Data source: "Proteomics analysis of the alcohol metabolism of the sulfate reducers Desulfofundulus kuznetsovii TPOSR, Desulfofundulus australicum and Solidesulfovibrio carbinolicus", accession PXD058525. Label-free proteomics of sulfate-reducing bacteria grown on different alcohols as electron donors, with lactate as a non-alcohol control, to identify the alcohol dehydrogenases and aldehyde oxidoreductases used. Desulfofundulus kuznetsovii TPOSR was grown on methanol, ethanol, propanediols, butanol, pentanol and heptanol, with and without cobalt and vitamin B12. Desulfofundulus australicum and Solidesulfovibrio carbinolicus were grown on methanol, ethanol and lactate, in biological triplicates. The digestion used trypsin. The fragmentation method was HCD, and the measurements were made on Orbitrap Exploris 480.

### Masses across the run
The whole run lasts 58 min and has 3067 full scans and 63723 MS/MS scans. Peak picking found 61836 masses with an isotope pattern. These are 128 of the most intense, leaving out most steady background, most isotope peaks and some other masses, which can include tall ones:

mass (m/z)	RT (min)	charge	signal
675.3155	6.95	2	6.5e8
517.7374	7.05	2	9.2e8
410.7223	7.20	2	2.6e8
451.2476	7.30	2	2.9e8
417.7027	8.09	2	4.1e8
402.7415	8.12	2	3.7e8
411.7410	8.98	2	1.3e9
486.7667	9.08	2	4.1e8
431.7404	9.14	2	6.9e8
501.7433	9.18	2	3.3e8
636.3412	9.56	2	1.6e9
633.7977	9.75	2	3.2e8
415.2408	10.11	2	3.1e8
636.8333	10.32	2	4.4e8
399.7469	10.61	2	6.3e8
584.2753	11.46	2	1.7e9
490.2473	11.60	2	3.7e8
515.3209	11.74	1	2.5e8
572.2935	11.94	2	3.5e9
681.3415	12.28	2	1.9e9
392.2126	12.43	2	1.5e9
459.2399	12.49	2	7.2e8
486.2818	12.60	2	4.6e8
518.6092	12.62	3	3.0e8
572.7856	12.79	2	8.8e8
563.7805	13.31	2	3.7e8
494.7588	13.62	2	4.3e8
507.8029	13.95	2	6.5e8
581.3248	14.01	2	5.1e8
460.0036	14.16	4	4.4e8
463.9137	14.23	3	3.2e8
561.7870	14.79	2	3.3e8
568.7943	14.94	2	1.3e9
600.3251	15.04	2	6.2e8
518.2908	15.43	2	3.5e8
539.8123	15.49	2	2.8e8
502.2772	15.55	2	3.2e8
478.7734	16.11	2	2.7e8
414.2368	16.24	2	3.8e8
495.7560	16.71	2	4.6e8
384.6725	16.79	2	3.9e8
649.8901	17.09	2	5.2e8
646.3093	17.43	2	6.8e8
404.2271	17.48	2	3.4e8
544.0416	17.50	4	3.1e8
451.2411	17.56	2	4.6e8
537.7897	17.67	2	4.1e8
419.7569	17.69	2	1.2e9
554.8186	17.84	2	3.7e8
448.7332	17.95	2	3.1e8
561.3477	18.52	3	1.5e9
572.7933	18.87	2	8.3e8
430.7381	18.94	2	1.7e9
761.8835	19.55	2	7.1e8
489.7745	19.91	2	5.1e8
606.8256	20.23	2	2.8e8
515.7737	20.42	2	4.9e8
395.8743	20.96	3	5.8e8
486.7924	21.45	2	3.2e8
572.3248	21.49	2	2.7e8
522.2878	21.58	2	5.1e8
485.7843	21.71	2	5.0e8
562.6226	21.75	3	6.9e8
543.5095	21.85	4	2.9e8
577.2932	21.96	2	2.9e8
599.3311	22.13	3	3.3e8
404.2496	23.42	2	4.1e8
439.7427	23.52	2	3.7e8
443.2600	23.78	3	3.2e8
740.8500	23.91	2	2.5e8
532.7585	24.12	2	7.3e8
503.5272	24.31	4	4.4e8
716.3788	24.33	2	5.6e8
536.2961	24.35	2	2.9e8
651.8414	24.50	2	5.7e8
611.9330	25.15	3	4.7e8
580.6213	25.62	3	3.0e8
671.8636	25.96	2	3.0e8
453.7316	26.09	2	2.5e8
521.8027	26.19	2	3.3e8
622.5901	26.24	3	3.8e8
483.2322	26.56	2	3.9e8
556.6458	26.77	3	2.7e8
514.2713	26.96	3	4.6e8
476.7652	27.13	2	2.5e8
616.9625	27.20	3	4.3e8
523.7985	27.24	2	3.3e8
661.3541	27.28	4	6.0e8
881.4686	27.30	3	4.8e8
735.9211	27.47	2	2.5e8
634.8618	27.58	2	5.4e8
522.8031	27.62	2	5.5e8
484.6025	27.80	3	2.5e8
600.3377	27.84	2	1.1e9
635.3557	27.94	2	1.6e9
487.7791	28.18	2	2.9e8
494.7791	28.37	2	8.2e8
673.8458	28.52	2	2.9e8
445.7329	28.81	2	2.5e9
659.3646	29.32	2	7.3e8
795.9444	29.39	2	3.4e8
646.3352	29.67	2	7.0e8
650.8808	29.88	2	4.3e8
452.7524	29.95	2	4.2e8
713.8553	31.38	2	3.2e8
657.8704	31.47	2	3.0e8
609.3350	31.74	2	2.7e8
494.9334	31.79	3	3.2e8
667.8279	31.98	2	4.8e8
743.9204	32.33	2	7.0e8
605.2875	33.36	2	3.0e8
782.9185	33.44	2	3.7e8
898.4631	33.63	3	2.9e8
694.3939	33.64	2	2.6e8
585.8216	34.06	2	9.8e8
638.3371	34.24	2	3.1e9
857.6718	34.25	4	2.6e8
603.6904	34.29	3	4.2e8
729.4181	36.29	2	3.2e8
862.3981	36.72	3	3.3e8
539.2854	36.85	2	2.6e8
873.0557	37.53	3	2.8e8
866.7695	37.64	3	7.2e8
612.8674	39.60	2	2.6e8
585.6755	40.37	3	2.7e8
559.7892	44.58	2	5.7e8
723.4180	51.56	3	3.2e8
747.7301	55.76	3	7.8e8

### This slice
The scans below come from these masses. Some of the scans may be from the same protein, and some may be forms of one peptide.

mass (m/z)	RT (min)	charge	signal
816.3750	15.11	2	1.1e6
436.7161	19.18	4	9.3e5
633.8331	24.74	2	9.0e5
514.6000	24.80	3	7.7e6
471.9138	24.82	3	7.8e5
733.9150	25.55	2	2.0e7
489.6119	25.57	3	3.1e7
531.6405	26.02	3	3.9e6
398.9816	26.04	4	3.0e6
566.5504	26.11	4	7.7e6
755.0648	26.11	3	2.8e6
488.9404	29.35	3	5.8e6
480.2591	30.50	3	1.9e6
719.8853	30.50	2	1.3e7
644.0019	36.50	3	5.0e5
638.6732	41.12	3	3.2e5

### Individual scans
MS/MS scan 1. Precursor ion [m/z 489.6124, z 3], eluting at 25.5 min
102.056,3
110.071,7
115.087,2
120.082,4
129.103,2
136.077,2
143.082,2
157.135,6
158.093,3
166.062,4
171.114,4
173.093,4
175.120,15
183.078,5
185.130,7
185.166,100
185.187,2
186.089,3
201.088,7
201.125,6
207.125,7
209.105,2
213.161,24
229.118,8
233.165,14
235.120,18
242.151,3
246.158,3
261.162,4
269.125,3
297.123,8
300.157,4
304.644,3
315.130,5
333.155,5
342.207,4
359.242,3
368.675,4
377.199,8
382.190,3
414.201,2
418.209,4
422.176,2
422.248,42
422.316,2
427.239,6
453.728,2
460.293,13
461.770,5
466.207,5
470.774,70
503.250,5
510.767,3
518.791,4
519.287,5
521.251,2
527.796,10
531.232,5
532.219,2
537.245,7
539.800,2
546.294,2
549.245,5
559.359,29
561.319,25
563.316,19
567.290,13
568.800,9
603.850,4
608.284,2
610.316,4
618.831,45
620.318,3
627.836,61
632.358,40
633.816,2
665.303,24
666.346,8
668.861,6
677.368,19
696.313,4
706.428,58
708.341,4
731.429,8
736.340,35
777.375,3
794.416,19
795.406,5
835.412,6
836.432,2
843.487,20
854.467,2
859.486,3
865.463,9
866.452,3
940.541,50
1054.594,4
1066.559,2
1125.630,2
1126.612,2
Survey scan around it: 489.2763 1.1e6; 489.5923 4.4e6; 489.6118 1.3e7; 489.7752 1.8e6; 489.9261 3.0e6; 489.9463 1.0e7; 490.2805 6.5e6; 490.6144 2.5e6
What each peak is: 175.12 (y1), 359.24 (y3), 460.29 (y4), 559.36 (y5), 706.43 (y6), 843.49 (y7), 422.25 (y7++), 940.54 (y8), 470.77 (y8++), 1054.59 (y9), 527.80 (y9++), 1125.63 (y10), 563.32 (y10++), 627.84 (y11++), 677.37 (y12++), 213.16 (b2), 342.21 (b3), 158.09 (y1-NH3), 461.77 (y8-H2O++), 518.79 (y9-H2O++), 519.29 (y9-NH3++), 618.83 (y11-H2O++), 668.86 (y12-NH3++), 185.17 (a2), 157.14 (internal AL-CO), 173.09 (internal TA), 183.08 (internal EA-H2O), 185.13 (internal AL), 186.09 (internal AN), 201.09 (internal EA), 201.13 (internal VT), 207.13 (internal PH-CO), 229.12 (internal VE), 235.12 (internal PH), 297.12 (internal EAN-H2O), 300.16 (internal VEA), 315.13 (internal EAN), 382.19 (internal PHF), 414.20 (internal VEAN), 102.06 (immonium E), 110.07 (immonium H), 120.08 (immonium F)
Proposed sequence: LVEANPHFVTALR (0.99)
From: Ribonucleoside-diphosphate reductase (C3Y92_19175, A0A4P6HQG1, Solidesulfovibrio carbinolicus)
Probably co-isolated: HAQEAAGAVAAIMAR, charge 3, m/z 489.59; its peaks: 209.11 (b2), 246.16 (y2), 377.20 (y3), 466.21 (b4), 537.25 (b5), 561.32 (y5), 608.28 (b6), 632.36 (y6), 665.30 (b7), 731.43 (y7), 736.34 (b8), 835.41 (b9), 859.49 (y9)

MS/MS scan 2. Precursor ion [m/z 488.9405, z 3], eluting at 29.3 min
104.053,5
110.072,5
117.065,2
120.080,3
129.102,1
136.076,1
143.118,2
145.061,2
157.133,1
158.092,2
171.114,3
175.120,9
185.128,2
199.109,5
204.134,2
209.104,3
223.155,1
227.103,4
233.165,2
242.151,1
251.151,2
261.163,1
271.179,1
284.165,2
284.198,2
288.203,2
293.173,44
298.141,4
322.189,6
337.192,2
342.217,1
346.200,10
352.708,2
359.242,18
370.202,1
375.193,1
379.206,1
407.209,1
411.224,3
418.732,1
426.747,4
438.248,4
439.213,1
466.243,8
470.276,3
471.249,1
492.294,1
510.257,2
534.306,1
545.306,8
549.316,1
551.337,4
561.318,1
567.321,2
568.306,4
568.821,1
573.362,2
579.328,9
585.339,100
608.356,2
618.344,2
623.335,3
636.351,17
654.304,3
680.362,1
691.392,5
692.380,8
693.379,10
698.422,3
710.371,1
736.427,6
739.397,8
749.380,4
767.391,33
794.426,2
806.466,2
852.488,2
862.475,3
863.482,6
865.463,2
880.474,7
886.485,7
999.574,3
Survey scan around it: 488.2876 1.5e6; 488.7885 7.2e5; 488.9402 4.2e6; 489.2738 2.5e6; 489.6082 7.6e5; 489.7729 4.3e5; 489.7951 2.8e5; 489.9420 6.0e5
What each peak is: 175.12 (y1), 288.20 (y2), 359.24 (y3), 585.34 (y5), 293.17 (y5++), 698.42 (y6), 886.49 (y8), 999.57 (y9), 568.82 (y10++), 145.06 (b2), 466.24 (b5), 579.33 (b6), 636.35 (b7), 767.39 (b8), 880.47 (b9), 158.09 (y1-NH3), 271.18 (y2-NH3), 342.22 (y3-NH3), 470.28 (y4-H2O), 284.17 (y5-H2O++), 561.32 (b6-H2O), 618.34 (b7-H2O), 749.38 (b8-H2O), 375.19 (b8-H2O++), 117.07 (a2), 438.25 (a5), 551.34 (a6), 608.36 (a7), 739.40 (a8), 143.12 (internal IG-CO), 157.13 (internal IA-CO), 171.11 (internal IG), 185.13 (internal IA), 199.11 (internal PE-CO), 209.10 (internal AH), 223.16 (internal HI-CO), 227.10 (internal PE), 251.15 (internal HI), 298.14 (internal PEA), 322.19 (internal IAH), 411.22 (internal LPEA), 439.21 (internal HIGM), 104.05 (immonium M), 110.07 (immonium H)
Proposed sequence: GSIAHIGMLPEALR (0.99)
From: Ribonucleoside-diphosphate reductase (C3Y92_19175, A0A4P6HQG1, Solidesulfovibrio carbinolicus)

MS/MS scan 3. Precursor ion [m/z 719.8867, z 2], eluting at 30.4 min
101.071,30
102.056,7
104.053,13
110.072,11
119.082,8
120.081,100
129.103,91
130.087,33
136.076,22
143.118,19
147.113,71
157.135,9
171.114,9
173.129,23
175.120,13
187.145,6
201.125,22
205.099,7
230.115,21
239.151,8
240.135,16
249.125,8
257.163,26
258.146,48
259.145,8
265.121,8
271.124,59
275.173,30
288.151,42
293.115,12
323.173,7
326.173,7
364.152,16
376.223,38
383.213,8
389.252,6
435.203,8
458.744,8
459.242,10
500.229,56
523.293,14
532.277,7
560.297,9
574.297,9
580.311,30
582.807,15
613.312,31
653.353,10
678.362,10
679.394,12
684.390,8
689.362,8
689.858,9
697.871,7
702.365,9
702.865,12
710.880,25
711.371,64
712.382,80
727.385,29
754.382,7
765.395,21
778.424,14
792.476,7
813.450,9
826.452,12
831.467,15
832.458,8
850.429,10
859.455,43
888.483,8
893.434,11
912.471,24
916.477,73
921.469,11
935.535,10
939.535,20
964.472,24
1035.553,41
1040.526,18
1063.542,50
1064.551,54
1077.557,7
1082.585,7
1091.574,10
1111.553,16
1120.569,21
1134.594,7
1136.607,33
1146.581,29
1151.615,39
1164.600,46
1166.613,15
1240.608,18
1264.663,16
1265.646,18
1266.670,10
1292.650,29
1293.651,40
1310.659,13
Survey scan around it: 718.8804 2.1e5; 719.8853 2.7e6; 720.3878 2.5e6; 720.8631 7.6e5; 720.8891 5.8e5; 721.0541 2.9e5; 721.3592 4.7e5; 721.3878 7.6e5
What each peak is: 147.11 (y1), 275.17 (y2), 376.22 (y3), 523.29 (y4), 580.31 (y5), 727.39 (y6), 826.45 (y7), 939.54 (y8), 1151.62 (y10), 288.15 (b2), 500.23 (b4), 613.31 (b5), 712.38 (b6), 859.46 (b7), 916.48 (b8), 458.74 (b8++), 1063.54 (b9), 532.28 (b9++), 1164.60 (b10), 582.81 (b10++), 1292.65 (b11), 129.10 (y1-H2O), 130.09 (y1-NH3), 257.16 (y2-H2O), 258.15 (y2-NH3), 1134.59 (y10-NH3), 271.12 (b2-NH3), 1146.58 (b10-H2O), 574.30 (b10-NH3++), 684.39 (a6), 888.48 (a8), 1035.55 (a9), 1264.66 (a11), 710.88 (parent-H2O++), 711.37 (parent-NH3++), 205.10 (internal FG), 230.12 (internal TQ), 249.13 (internal FT), 326.17 (internal PDI), 101.07 (immonium Q), 104.05 (immonium M), 120.08 (immonium F), 1064.55 (b9 isotope), 1293.65 (b11 isotope)
Proposed sequence: MRPDIVFGFTQK (0.99)
From: Ribonucleoside-diphosphate reductase (C3Y92_19175, A0A4P6HQG1, Solidesulfovibrio carbinolicus)

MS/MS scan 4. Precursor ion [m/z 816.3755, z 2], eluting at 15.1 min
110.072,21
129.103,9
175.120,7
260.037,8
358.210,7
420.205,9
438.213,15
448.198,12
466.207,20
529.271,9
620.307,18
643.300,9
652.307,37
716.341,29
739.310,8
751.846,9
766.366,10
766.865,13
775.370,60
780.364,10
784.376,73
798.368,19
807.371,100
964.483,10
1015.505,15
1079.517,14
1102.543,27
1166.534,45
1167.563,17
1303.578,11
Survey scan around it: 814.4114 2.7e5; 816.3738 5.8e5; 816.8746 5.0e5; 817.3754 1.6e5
What each peak is: 175.12 (y1), 780.36 (y6), 964.48 (y8), 1079.52 (y9), 1166.53 (y10), 1303.58 (y11), 652.31 (y11++), 716.34 (y13++), 751.85 (y14++), 466.21 (b5), 739.31 (b8), 358.21 (y3-NH3), 438.21 (y7-H2O++), 1102.54 (y10-CH4SO), 620.31 (y11-CH4SO++), 643.30 (y11-H2O++), 448.20 (b5-H2O), 784.38 (parent-CH4SO++), 807.37 (parent-H2O++), 110.07 (immonium H)
Proposed sequence: EAGAHSDALM[Oxidation]EEVTR (0.99)
From: Ribonucleoside-diphosphate reductase (C3Y92_19175, A0A4P6HQG1, Solidesulfovibrio carbinolicus)

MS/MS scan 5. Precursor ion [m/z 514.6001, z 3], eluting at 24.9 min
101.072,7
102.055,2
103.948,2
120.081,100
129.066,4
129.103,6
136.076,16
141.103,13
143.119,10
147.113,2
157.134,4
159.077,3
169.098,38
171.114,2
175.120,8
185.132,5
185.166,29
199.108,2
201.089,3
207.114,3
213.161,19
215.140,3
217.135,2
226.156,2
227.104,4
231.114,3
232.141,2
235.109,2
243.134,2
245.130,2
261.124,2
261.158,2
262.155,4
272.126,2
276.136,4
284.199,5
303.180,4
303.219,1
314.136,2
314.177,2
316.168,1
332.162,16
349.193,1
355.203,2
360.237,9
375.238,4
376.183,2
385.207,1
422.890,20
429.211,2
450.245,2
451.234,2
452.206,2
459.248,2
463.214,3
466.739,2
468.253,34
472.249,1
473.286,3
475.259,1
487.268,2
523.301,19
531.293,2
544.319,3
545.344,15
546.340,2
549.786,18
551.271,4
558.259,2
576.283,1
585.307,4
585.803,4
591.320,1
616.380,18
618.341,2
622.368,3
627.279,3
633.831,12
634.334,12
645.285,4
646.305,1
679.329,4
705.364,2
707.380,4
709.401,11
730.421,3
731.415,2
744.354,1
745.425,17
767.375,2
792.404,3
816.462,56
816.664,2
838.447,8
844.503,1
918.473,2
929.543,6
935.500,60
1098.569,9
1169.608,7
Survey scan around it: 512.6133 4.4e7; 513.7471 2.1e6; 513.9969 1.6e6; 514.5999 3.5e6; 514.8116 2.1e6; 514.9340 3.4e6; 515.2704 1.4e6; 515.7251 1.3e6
What each peak is: 175.12 (y1), 303.22 (y2), 360.24 (y3), 523.30 (y4), 262.16 (y4++), 622.37 (y5), 709.40 (y6), 355.20 (y6++), 838.45 (y7), 935.50 (y8), 468.25 (y8++), 1098.57 (y9), 549.79 (y9++), 1169.61 (y10), 585.31 (y10++), 633.83 (y11++), 422.89 (y11+++), 129.07 (b2), 276.14 (b3), 303.18 (y5-NH3++), 918.47 (y8-NH3), 459.25 (y8-H2O++), 101.07 (a2), 141.10 (internal PA-CO), 169.10 (internal PA), 199.11 (internal PE-CO), 207.11 (internal AY-CO), 217.14 (internal FP-CO), 227.10 (internal PE), 235.11 (internal AY), 245.13 (internal FP), 261.12 (internal YP), 314.14 (internal PES), 316.17 (internal AFP), 332.16 (internal PAY), 558.26 (internal PAYPE), 102.06 (immonium E), 120.08 (immonium F), 136.08 (immonium Y), 634.33 (y11++ isotope)
Proposed sequence: GAFPAYPESVYGKR (0.99)
From: Ribonucleoside-diphosphate reductase (C3Y92_19175, A0A4P6HQG1, Solidesulfovibrio carbinolicus)
Probably co-isolated: VLAEAGISIR, charge 2, m/z 514.81; its peaks: 213.16 (b2), 284.20 (b3), 375.24 (y3), 545.34 (y5), 616.38 (y6), 745.43 (y7), 816.46 (y8), 929.54 (y9)

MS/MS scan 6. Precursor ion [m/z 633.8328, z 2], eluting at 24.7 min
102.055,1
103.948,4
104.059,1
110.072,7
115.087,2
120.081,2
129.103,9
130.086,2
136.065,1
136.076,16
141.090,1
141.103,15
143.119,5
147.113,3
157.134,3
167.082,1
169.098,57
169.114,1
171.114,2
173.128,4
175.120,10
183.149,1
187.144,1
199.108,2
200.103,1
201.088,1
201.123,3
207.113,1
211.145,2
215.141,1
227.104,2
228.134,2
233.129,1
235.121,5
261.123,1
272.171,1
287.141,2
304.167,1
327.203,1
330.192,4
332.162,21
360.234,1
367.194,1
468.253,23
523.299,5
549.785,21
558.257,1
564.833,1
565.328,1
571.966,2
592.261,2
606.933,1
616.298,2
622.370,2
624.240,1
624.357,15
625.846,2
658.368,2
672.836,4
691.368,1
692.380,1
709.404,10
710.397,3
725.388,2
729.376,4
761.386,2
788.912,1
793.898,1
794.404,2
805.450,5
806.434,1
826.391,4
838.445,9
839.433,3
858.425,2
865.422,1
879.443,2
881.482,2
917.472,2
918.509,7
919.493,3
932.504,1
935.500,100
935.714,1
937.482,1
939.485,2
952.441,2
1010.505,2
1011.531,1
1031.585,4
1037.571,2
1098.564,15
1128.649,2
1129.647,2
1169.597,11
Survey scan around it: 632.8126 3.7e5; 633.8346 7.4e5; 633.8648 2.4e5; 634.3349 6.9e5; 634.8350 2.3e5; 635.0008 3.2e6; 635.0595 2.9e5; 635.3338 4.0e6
Compared with scan 5, this peptide measures about 275.13 Da lighter. Recurring here: that scan's y5, y6, y7, y8, y8++, y9, y9++ and y10.
What each peak is: 175.12 (y1), 360.23 (y3), 523.30 (y4), 622.37 (y5), 709.40 (y6), 838.45 (y7), 935.50 (y8), 468.25 (y8++), 1098.56 (y9), 549.79 (y9++), 1169.60 (y10), 169.10 (b2), 332.16 (b3), 558.26 (b5), 692.38 (y6-NH3), 141.10 (a2), 304.17 (a3), 199.11 (internal PE-CO), 227.10 (internal PE), 233.13 (internal YP-CO), 261.12 (internal YP), 102.06 (immonium E), 136.08 (immonium Y)
Proposed sequence: PAYPESVYGKR (0.99)
From: Ribonucleoside-diphosphate reductase (C3Y92_19175, A0A4P6HQG1, Solidesulfovibrio carbinolicus)

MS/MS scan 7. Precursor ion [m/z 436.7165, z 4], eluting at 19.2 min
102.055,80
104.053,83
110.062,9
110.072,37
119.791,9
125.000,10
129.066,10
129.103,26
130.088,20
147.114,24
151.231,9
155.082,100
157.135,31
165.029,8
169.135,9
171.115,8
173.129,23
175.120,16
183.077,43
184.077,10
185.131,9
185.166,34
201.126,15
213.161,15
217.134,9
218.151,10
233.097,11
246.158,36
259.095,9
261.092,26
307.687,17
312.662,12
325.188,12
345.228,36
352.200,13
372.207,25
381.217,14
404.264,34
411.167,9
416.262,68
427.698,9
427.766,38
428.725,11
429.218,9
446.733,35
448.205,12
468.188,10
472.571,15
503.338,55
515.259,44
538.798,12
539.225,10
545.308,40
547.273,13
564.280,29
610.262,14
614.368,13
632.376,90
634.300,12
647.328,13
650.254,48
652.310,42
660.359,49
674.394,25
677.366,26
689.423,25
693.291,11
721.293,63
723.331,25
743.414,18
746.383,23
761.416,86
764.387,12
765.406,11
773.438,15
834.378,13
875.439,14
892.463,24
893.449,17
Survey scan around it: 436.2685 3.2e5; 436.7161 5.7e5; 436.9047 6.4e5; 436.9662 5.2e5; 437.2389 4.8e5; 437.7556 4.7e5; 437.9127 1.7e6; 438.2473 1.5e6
What each peak is: 147.11 (y1), 404.26 (y3), 503.34 (y4), 632.38 (y5), 761.42 (y6), 381.22 (y6++), 892.46 (y7), 446.73 (y7++), 538.80 (y9++), 472.57 (y12+++), 515.26 (y14+++), 129.10 (y1-H2O), 130.09 (y1-NH3), 614.37 (y5-H2O), 307.69 (y5-H2O++), 743.41 (y6-H2O), 372.21 (y6-H2O++), 875.44 (y7-NH3), 183.08 (b2-H2O), 448.21 (b5-H2O), 650.25 (b7-H2O), 721.29 (b8-H2O), 834.38 (b9-H2O), 102.06 (a1), 129.07 (internal AG), 157.14 (internal AL-CO), 173.13 (internal VT-CO), 185.13 (internal AL), 201.13 (internal VT), 233.10 (internal ME-CO), 259.10 (internal EE), 261.09 (internal ME), 411.17 (internal AHSD), 104.05 (immonium M), 110.07 (immonium H)
Proposed sequence: EAGAHSDALMEEVTRK (0.99)
From: Ribonucleoside-diphosphate reductase (C3Y92_19175, A0A4P6HQG1, Solidesulfovibrio carbinolicus)

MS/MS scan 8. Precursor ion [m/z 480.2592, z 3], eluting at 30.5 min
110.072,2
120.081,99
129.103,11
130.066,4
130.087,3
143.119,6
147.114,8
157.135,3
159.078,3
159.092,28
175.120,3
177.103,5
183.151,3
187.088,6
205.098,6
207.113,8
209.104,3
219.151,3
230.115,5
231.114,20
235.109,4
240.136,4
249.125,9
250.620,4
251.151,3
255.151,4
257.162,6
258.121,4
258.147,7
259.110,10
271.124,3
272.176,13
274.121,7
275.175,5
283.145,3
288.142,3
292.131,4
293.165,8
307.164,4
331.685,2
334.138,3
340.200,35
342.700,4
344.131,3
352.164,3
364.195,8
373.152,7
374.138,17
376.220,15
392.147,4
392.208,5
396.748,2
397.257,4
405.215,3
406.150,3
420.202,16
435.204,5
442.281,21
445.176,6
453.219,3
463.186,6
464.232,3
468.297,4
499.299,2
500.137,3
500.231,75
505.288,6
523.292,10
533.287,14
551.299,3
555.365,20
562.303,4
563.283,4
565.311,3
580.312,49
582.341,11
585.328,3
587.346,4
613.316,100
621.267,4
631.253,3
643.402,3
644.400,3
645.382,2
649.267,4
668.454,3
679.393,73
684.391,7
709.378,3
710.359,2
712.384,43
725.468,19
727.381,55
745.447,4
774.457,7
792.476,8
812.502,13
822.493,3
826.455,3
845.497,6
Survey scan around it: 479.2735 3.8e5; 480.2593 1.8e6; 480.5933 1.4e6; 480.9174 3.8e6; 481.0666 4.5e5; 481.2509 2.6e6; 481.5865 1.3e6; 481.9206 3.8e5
Same neutral mass as scan 3, at another charge and at about the same time. Recurring here: that scan's b6, y1, y2, y3, y4, y5, y6 and y7.
What each peak is: 147.11 (y1), 275.18 (y2), 376.22 (y3), 523.29 (y4), 580.31 (y5), 727.38 (y6), 364.20 (y6++), 826.46 (y7), 500.23 (b4), 250.62 (b4++), 613.32 (b5), 307.16 (b5++), 712.38 (b6), 129.10 (y1-H2O), 130.09 (y1-NH3), 257.16 (y2-H2O), 258.15 (y2-NH3), 505.29 (y4-H2O), 562.30 (y5-H2O), 563.28 (y5-NH3), 709.38 (y6-H2O), 710.36 (y6-NH3), 405.22 (y7-NH3++), 271.12 (b2-NH3), 684.39 (a6), 177.10 (internal FG-CO), 205.10 (internal FG), 230.12 (internal TQ), 231.11 (internal FT-H2O), 249.13 (internal FT), 453.22 (internal FGFT), 120.08 (immonium F)
Proposed sequence: MRPDIVFGFTQK (0.99)
From: Ribonucleoside-diphosphate reductase (C3Y92_19175, A0A4P6HQG1, Solidesulfovibrio carbinolicus)
Probably co-isolated: FSGLIGPLR, charge 2, m/z 480.29; its peaks: 175.12 (y1), 235.11 (b2), 292.13 (b3), 442.28 (y4), 555.37 (y5), 668.45 (y6), 725.47 (y7), 812.50 (y8)

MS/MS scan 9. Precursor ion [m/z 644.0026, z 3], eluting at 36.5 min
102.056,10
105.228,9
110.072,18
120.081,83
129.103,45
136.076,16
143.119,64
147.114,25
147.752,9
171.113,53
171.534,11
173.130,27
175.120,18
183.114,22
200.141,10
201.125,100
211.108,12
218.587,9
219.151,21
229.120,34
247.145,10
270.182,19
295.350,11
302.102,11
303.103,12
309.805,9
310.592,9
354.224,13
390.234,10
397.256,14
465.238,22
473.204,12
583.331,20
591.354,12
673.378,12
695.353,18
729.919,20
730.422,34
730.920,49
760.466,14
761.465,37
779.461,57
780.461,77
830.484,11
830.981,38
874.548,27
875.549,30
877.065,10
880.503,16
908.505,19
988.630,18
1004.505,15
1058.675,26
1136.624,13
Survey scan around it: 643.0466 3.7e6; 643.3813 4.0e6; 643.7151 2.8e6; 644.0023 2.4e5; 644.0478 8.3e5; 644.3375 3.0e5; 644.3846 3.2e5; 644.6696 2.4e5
What each peak is: 147.11 (y1), 397.26 (y3), 583.33 (y4), 779.46 (y6), 390.23 (y6++), 908.51 (y7), 1136.62 (y9), 229.12 (b2), 129.10 (y1-H2O), 211.11 (b2-H2O), 102.06 (a1), 201.13 (a2), 110.07 (immonium H), 120.08 (immonium F)
Proposed sequence: EVFVTAM[Oxidation]DIEPVWHLK (0.90)
From: Ribonucleoside-diphosphate reductase (C3Y92_19175, A0A4P6HQG1, Solidesulfovibrio carbinolicus)

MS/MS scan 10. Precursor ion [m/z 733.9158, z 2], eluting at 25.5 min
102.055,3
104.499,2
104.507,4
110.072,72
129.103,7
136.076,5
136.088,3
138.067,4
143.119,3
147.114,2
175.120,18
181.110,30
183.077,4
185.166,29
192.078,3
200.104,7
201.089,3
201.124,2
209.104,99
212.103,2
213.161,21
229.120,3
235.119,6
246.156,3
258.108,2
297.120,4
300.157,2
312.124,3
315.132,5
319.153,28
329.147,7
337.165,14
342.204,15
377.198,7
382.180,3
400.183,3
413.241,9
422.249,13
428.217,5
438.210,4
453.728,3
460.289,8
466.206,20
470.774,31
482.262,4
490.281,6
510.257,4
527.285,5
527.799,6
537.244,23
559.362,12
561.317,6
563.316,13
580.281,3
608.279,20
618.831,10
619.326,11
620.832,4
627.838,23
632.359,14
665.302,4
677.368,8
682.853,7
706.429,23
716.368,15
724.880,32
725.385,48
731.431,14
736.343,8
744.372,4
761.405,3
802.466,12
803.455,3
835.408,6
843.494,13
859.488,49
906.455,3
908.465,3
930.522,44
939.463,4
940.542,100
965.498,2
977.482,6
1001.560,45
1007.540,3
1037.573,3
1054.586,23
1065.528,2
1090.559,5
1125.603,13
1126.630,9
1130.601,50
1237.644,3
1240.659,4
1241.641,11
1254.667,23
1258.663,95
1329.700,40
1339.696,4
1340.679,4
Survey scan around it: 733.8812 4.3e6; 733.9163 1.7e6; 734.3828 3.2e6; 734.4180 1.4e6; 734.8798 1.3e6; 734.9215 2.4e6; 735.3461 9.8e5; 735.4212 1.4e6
The same neutral mass as scan 1, at another charge and at about the same time. Shared peaks include that scan's y7++, y8, y8++, y9, y9++, y10++, y11++ and y12++.
What each peak is: 175.12 (y1), 460.29 (y4), 559.36 (y5), 706.43 (y6), 843.49 (y7), 422.25 (y7++), 940.54 (y8), 470.77 (y8++), 1054.59 (y9), 527.80 (y9++), 563.32 (y10++), 1254.67 (y11), 627.84 (y11++), 677.37 (y12++), 213.16 (b2), 342.20 (b3), 413.24 (b4), 527.29 (b5), 761.41 (b7), 908.47 (b8), 1007.54 (b9), 1037.57 (y9-NH3), 1237.64 (y11-NH3), 618.83 (y11-H2O++), 619.33 (y11-NH3++), 510.26 (b5-NH3), 744.37 (b7-NH3), 1090.56 (b10-H2O), 185.17 (a2), 297.12 (internal EAN-H2O), 300.16 (internal VEA), 315.13 (internal EAN), 102.06 (immonium E), 110.07 (immonium H)
Proposed sequence: LVEANPHFVTALR (0.99)
From: Ribonucleoside-diphosphate reductase (C3Y92_19175, A0A4P6HQG1, Solidesulfovibrio carbinolicus)
Probably co-isolated: HAQEAAGAVAAIMAR, charge 2, m/z 733.88; its peaks: 209.10 (b2), 246.16 (y2), 337.17 (b3), 377.20 (y3), 466.21 (b4), 490.28 (y4), 537.24 (b5), 561.32 (y5), 608.28 (b6), 632.36 (y6), 665.30 (b7), 731.43 (y7), 736.34 (b8), 802.47 (y8), 835.41 (b9), 859.49 (y9), 930.52 (y10), 977.48 (b11), 1001.56 (y11), 1130.60 (y12), 1258.66 (y13), 1329.70 (y14)

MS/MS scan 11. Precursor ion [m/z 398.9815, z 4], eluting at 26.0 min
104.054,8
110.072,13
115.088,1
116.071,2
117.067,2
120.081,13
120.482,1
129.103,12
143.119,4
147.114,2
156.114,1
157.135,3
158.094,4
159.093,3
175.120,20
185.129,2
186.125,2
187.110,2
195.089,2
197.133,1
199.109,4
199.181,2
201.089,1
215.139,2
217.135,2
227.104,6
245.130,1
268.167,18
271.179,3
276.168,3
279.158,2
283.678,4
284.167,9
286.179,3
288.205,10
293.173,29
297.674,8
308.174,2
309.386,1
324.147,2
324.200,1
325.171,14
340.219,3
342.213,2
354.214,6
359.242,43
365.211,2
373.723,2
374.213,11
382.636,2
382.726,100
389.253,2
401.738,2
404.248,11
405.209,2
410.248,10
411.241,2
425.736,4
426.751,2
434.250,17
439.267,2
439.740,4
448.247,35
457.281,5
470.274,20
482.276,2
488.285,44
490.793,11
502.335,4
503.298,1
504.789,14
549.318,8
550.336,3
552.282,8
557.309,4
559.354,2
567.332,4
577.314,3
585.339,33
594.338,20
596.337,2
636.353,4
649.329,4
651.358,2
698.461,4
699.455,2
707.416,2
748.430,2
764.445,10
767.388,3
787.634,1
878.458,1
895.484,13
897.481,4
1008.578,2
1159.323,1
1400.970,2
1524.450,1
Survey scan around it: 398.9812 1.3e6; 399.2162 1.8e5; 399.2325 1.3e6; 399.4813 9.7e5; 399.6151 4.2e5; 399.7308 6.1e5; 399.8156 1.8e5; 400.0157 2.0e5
Relative to scan 2, the neutral mass is about 128.10 Da heavier. The peaks in common include that scan's y1, y2, y3, y5 and y5++. Moved by the same mass: that scan's b5 to 594.34 (b6 here), b7 to 764.45 (b8 here), b8 to 895.48 (b9 here), b9 to 1008.58 (b10 here).
What each peak is: 175.12 (y1), 288.21 (y2), 359.24 (y3), 488.29 (y4), 585.34 (y5), 293.17 (y5++), 186.13 (b2), 457.28 (b5), 594.34 (b6), 297.67 (b6++), 354.21 (b7++), 764.45 (b8), 382.73 (b8++), 895.48 (b9), 448.25 (b9++), 1008.58 (b10), 504.79 (b10++), 158.09 (y1-NH3), 271.18 (y2-NH3), 342.21 (y3-NH3), 470.27 (y4-H2O), 567.33 (y5-H2O), 284.17 (y5-H2O++), 439.27 (b5-H2O), 577.31 (b6-NH3), 373.72 (b8-H2O++), 374.21 (b8-NH3++), 878.46 (b9-NH3), 157.14 (internal IA-CO), 185.13 (internal IA), 199.11 (internal PE-CO), 201.09 (internal EA), 227.10 (internal PE), 308.17 (internal HIG), 104.05 (immonium M), 110.07 (immonium H)
Proposed sequence: KGSIAHIGMLPEALR (0.99)
From: Ribonucleoside-diphosphate reductase (C3Y92_19175, A0A4P6HQG1, Solidesulfovibrio carbinolicus)

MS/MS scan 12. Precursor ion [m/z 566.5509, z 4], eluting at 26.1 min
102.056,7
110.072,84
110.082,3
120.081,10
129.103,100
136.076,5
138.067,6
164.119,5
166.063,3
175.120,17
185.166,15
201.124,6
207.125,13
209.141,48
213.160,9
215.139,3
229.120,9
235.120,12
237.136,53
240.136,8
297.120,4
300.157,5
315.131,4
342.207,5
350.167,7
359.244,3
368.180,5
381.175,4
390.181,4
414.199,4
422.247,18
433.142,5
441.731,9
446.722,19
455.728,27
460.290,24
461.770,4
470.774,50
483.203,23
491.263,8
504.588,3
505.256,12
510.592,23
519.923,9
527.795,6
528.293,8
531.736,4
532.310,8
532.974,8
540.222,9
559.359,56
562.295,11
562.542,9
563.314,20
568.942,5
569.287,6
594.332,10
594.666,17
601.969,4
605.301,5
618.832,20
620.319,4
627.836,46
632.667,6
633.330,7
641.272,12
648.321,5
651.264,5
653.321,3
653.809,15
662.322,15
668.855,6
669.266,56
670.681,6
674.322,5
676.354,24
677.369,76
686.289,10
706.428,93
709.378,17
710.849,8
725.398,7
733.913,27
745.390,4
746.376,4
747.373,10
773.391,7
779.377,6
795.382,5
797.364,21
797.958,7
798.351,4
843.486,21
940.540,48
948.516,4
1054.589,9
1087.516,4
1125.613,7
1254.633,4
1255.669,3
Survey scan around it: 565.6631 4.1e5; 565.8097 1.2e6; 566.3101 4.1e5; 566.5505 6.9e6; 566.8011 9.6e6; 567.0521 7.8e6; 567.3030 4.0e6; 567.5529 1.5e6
Against scan 10, this peptide measures about 796.36 Da heavier. Recurring here: scan 10's y7++, y8, y8++, y9, y9++, y10++, y11++ and y12++.
What each peak is: 175.12 (y1), 359.24 (y3), 460.29 (y4), 559.36 (y5), 706.43 (y6), 843.49 (y7), 422.25 (y7++), 940.54 (y8), 470.77 (y8++), 1054.59 (y9), 527.80 (y9++), 1125.61 (y10), 563.31 (y10++), 627.84 (y11++), 677.37 (y12++), 733.91 (y13++), 797.96 (y14++), 532.31 (y14+++), 594.33 (y16+++), 948.52 (y17++), 632.67 (y17+++), 676.35 (y18+++), 709.38 (y19+++), 237.14 (b2), 368.18 (b3), 483.20 (b4), 540.22 (b5), 669.27 (b6), 797.36 (b7), 455.73 (b8++), 605.30 (b11++), 662.32 (b12++), 710.85 (b13++), 779.38 (b14++), 519.92 (b14+++), 568.94 (b15+++), 601.97 (b16+++), 461.77 (y8-H2O++), 618.83 (y11-H2O++), 668.86 (y12-NH3++), 725.40 (y13-NH3++), 350.17 (b3-H2O), 651.26 (b6-H2O), 390.18 (b7-H2O++), 446.72 (b8-H2O++), 653.32 (b12-H2O++), 653.81 (b12-NH3++), 209.14 (a2), 641.27 (a6), 562.30 (parent-NH3++++), 185.17 (internal LV-CO), 201.12 (internal VT), 207.13 (internal PH-CO), 213.16 (internal LV), 229.12 (internal VE), 235.12 (internal PH), 297.12 (internal EAN-H2O), 300.16 (internal VEA), 315.13 (internal EAN), 342.21 (internal LVE), 414.20 (internal VEAN), 433.14 (internal MDGE), 102.06 (immonium E), 110.07 (immonium H), 120.08 (immonium F), 528.29 (y9++ isotope), 562.54 (parent-NH3++++ isotope), 594.67 (y16+++ isotope)
Proposed sequence: HVMDGEKLVEANPHFVTALR (0.99)
From: Ribonucleoside-diphosphate reductase (C3Y92_19175, A0A4P6HQG1, Solidesulfovibrio carbinolicus)

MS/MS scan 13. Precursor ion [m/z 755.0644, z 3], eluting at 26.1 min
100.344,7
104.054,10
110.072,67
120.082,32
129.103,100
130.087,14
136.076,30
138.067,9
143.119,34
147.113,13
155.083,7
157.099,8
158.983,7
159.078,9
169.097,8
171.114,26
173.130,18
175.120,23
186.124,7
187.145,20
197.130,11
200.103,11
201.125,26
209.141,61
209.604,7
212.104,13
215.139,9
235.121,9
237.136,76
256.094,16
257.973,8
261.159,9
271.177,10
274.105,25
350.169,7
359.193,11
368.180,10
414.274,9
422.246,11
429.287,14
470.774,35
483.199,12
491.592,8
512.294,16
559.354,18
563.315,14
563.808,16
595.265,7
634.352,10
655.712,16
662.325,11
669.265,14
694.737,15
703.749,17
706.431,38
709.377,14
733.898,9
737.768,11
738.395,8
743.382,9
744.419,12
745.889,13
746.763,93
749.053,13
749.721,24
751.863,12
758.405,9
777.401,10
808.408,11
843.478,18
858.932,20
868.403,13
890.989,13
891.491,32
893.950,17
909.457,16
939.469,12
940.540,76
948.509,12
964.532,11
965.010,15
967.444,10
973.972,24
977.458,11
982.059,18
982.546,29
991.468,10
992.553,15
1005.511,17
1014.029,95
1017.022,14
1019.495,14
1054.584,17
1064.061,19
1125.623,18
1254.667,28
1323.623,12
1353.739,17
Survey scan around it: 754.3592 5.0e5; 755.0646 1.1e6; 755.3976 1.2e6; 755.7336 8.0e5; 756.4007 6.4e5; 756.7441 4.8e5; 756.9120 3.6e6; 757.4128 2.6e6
The same neutral mass as scan 12, at another charge and at about the same time. Recurring here: that scan's y7++, y8, y8++, y9, y10, y10++, y17++ and y19+++.
What each peak is: 175.12 (y1), 559.35 (y5), 706.43 (y6), 843.48 (y7), 422.25 (y7++), 940.54 (y8), 470.77 (y8++), 1054.58 (y9), 1125.62 (y10), 563.32 (y10++), 1254.67 (y11), 1353.74 (y12), 890.99 (y16++), 948.51 (y17++), 1014.03 (y18++), 709.38 (y19+++), 237.14 (b2), 368.18 (b3), 483.20 (b4), 669.27 (b6), 1323.62 (b12), 662.33 (b12++), 271.18 (y2-NH3), 1005.51 (y18-NH3++), 350.17 (b3-H2O), 893.95 (b16-NH3++), 209.14 (a2), 749.05 (parent-H2O+++), 173.13 (internal VT-CO), 201.13 (internal VT), 212.10 (internal NP), 235.12 (internal PH), 104.05 (immonium M), 110.07 (immonium H), 120.08 (immonium F)
Proposed sequence: HVMDGEKLVEANPHFVTALR (0.99)
From: Ribonucleoside-diphosphate reductase (C3Y92_19175, A0A4P6HQG1, Solidesulfovibrio carbinolicus)

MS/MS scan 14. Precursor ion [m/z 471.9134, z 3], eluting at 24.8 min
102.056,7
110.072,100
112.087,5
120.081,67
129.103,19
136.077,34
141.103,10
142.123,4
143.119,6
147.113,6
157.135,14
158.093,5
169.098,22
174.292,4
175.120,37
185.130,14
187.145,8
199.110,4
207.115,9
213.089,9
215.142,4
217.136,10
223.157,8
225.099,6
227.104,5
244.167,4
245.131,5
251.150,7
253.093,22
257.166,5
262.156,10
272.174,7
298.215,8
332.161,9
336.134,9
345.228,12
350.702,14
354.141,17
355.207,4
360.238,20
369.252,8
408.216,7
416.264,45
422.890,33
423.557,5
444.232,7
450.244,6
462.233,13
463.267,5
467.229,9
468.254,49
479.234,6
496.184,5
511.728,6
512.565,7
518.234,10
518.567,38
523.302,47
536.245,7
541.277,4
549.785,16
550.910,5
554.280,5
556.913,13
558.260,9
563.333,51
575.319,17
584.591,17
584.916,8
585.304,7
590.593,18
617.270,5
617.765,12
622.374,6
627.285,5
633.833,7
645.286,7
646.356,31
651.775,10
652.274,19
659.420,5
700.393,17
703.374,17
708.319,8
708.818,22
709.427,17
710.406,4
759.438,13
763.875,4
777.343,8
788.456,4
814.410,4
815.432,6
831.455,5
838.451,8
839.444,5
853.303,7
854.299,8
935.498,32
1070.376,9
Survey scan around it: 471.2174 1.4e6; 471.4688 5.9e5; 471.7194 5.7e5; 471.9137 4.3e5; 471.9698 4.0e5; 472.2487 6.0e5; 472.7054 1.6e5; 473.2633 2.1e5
Against scan 5, this peptide measures about 128.06 Da lighter. The two peak together, so the shorter may have broken off the longer in the ion source. Recurring here: that scan's y6++, y7, y8, y8++, y9++, y10++, y11++ and y11+++.
What each peak is: 175.12 (y1), 360.24 (y3), 523.30 (y4), 262.16 (y4++), 622.37 (y5), 355.21 (y6++), 838.45 (y7), 935.50 (y8), 468.25 (y8++), 549.79 (y9++), 585.30 (y10++), 633.83 (y11++), 422.89 (y11+++), 245.13 (b2), 479.23 (b4), 158.09 (y1-NH3), 541.28 (y9-NH3++), 217.14 (a2), 332.16 (internal PAY), 558.26 (internal PAYPE), 102.06 (immonium E), 112.09 (immonium R-NH3), 120.08 (immonium F), 136.08 (immonium Y)
Proposed sequence: FPAYPESVYGKR (0.99)
From: Ribonucleoside-diphosphate reductase (C3Y92_19175, A0A4P6HQG1, Solidesulfovibrio carbinolicus)

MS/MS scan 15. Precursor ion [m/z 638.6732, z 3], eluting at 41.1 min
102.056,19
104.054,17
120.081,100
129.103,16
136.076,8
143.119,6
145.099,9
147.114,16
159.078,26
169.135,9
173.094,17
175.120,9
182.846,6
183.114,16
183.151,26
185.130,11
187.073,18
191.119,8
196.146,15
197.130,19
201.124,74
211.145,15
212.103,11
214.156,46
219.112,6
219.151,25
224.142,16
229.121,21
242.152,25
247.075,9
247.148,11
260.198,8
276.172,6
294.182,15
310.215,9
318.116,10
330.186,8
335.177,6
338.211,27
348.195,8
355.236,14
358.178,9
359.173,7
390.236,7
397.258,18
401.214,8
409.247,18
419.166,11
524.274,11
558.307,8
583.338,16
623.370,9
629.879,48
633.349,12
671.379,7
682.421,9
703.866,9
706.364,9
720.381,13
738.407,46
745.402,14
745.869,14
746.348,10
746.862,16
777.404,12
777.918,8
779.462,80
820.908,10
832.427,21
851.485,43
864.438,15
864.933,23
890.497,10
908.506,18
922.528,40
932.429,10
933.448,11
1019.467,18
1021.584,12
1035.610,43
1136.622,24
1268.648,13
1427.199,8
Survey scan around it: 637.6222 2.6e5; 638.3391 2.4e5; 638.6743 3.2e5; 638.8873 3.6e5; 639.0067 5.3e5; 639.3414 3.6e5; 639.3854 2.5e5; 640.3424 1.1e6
Compared with scan 9, this peptide measures about 15.99 Da lighter. The peaks in common include scan 9's b2, y1, y3, y4, y6, y6++, y7 and y9.
What each peak is: 147.11 (y1), 260.20 (y2), 397.26 (y3), 583.34 (y4), 682.42 (y5), 779.46 (y6), 390.24 (y6++), 908.51 (y7), 1021.58 (y8), 1136.62 (y9), 720.38 (y12++), 229.12 (b2), 129.10 (y1-H2O), 890.50 (y7-H2O), 358.18 (b3-H2O), 558.31 (b5-H2O), 102.06 (a1), 201.12 (a2), 348.20 (a3), 318.12 (internal AMD), 419.17 (internal TAMD), 104.05 (immonium M), 120.08 (immonium F)
Proposed sequence: EVFVTAMDIEPVWHLK (0.99)
From: Ribonucleoside-diphosphate reductase (C3Y92_19175, A0A4P6HQG1, Solidesulfovibrio carbinolicus)
Probably co-isolated: QLLALTLTEFK, charge 2, m/z 638.89; its peaks: 242.15 (b2), 294.18 (y2), 355.24 (b3), 524.27 (y4), 738.41 (y6), 922.53 (y8), 1035.61 (y9)

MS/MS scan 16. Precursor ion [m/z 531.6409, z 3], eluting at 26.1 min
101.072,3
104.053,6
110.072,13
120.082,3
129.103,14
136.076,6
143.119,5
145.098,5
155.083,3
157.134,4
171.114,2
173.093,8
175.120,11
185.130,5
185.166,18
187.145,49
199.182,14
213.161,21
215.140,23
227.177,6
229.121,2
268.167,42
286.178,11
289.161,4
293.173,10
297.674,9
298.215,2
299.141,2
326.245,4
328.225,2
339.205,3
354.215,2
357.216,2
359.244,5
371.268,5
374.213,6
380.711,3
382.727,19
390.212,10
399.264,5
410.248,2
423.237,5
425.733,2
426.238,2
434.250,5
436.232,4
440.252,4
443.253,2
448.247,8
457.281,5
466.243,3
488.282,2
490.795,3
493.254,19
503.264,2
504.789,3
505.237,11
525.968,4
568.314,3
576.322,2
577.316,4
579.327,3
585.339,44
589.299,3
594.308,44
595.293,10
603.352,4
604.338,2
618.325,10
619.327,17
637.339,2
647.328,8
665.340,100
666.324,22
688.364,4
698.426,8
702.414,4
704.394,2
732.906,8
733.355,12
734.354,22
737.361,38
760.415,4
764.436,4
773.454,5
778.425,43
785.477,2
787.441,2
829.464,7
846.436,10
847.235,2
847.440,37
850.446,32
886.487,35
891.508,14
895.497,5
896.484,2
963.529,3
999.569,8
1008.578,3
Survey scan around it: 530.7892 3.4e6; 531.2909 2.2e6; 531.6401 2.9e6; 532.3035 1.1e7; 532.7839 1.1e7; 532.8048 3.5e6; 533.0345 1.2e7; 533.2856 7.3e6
The same neutral mass as scan 11, at another charge and at about the same time. Recurring here: that scan's b9++, b10, b10++, y1, y3, y4, y5 and y5++.
What each peak is: 175.12 (y1), 359.24 (y3), 488.28 (y4), 585.34 (y5), 293.17 (y5++), 698.43 (y6), 829.46 (y7), 886.49 (y8), 999.57 (y9), 604.34 (y11++), 704.39 (y13++), 732.91 (y14++), 457.28 (b5), 297.67 (b6++), 354.22 (b7++), 764.44 (b8), 382.73 (b8++), 895.50 (b9), 448.25 (b9++), 1008.58 (b10), 504.79 (b10++), 568.31 (y5-NH3), 440.25 (b5-NH3), 576.32 (b6-H2O), 577.32 (b6-NH3), 289.16 (b6-NH3++), 374.21 (b8-NH3++), 525.97 (parent-NH3+++), 104.05 (immonium M), 110.07 (immonium H)
Proposed sequence: KGSIAHIGMLPEALR (0.99)
From: Ribonucleoside-diphosphate reductase (C3Y92_19175, A0A4P6HQG1, Solidesulfovibrio carbinolicus)
Probably co-isolated: TLLDIDNTR, charge 2, m/z 530.79; its peaks: 215.14 (b2), 328.23 (b3), 390.21 (y3), 443.25 (b4), 505.24 (y4), 618.33 (y5), 733.36 (y6), 846.44 (y7)

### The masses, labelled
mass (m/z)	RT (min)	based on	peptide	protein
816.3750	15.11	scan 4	EAGAHSDALM[Oxidation]EEVTR	Ribonucleoside-diphosphate reductase (A0A4P6HQG1)
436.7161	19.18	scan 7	EAGAHSDALMEEVTRK	Ribonucleoside-diphosphate reductase (A0A4P6HQG1)
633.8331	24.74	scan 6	PAYPESVYGKR	Ribonucleoside-diphosphate reductase (A0A4P6HQG1)
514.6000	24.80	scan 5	GAFPAYPESVYGKR	Ribonucleoside-diphosphate reductase (A0A4P6HQG1)
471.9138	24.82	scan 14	FPAYPESVYGKR	Ribonucleoside-diphosphate reductase (A0A4P6HQG1)
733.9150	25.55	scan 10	LVEANPHFVTALR	Ribonucleoside-diphosphate reductase (A0A4P6HQG1)
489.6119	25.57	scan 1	LVEANPHFVTALR	Ribonucleoside-diphosphate reductase (A0A4P6HQG1)
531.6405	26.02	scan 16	KGSIAHIGMLPEALR	Ribonucleoside-diphosphate reductase (A0A4P6HQG1)
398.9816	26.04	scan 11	KGSIAHIGMLPEALR	Ribonucleoside-diphosphate reductase (A0A4P6HQG1)
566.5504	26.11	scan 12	HVMDGEKLVEANPHFVTALR	Ribonucleoside-diphosphate reductase (A0A4P6HQG1)
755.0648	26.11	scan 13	HVMDGEKLVEANPHFVTALR	Ribonucleoside-diphosphate reductase (A0A4P6HQG1)
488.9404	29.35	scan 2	GSIAHIGMLPEALR	Ribonucleoside-diphosphate reductase (A0A4P6HQG1)
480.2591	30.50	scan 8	MRPDIVFGFTQK	Ribonucleoside-diphosphate reductase (A0A4P6HQG1)
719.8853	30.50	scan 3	MRPDIVFGFTQK	Ribonucleoside-diphosphate reductase (A0A4P6HQG1)
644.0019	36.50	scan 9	EVFVTAM[Oxidation]DIEPVWHLK	Ribonucleoside-diphosphate reductase (A0A4P6HQG1)
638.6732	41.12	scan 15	EVFVTAMDIEPVWHLK	Ribonucleoside-diphosphate reductase (A0A4P6HQG1)

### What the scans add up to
- Scans 1, 2, 3, 4, 5, 6, 7, 8, 9, 10, 11, 12, 13, 14, 15 and 16: 11 peptides of Ribonucleoside-diphosphate reductase (C3Y92_19175, A0A4P6HQG1, Solidesulfovibrio carbinolicus). These scans cover residues 757-770, 810-875 and 950-961 of its 1096 residues.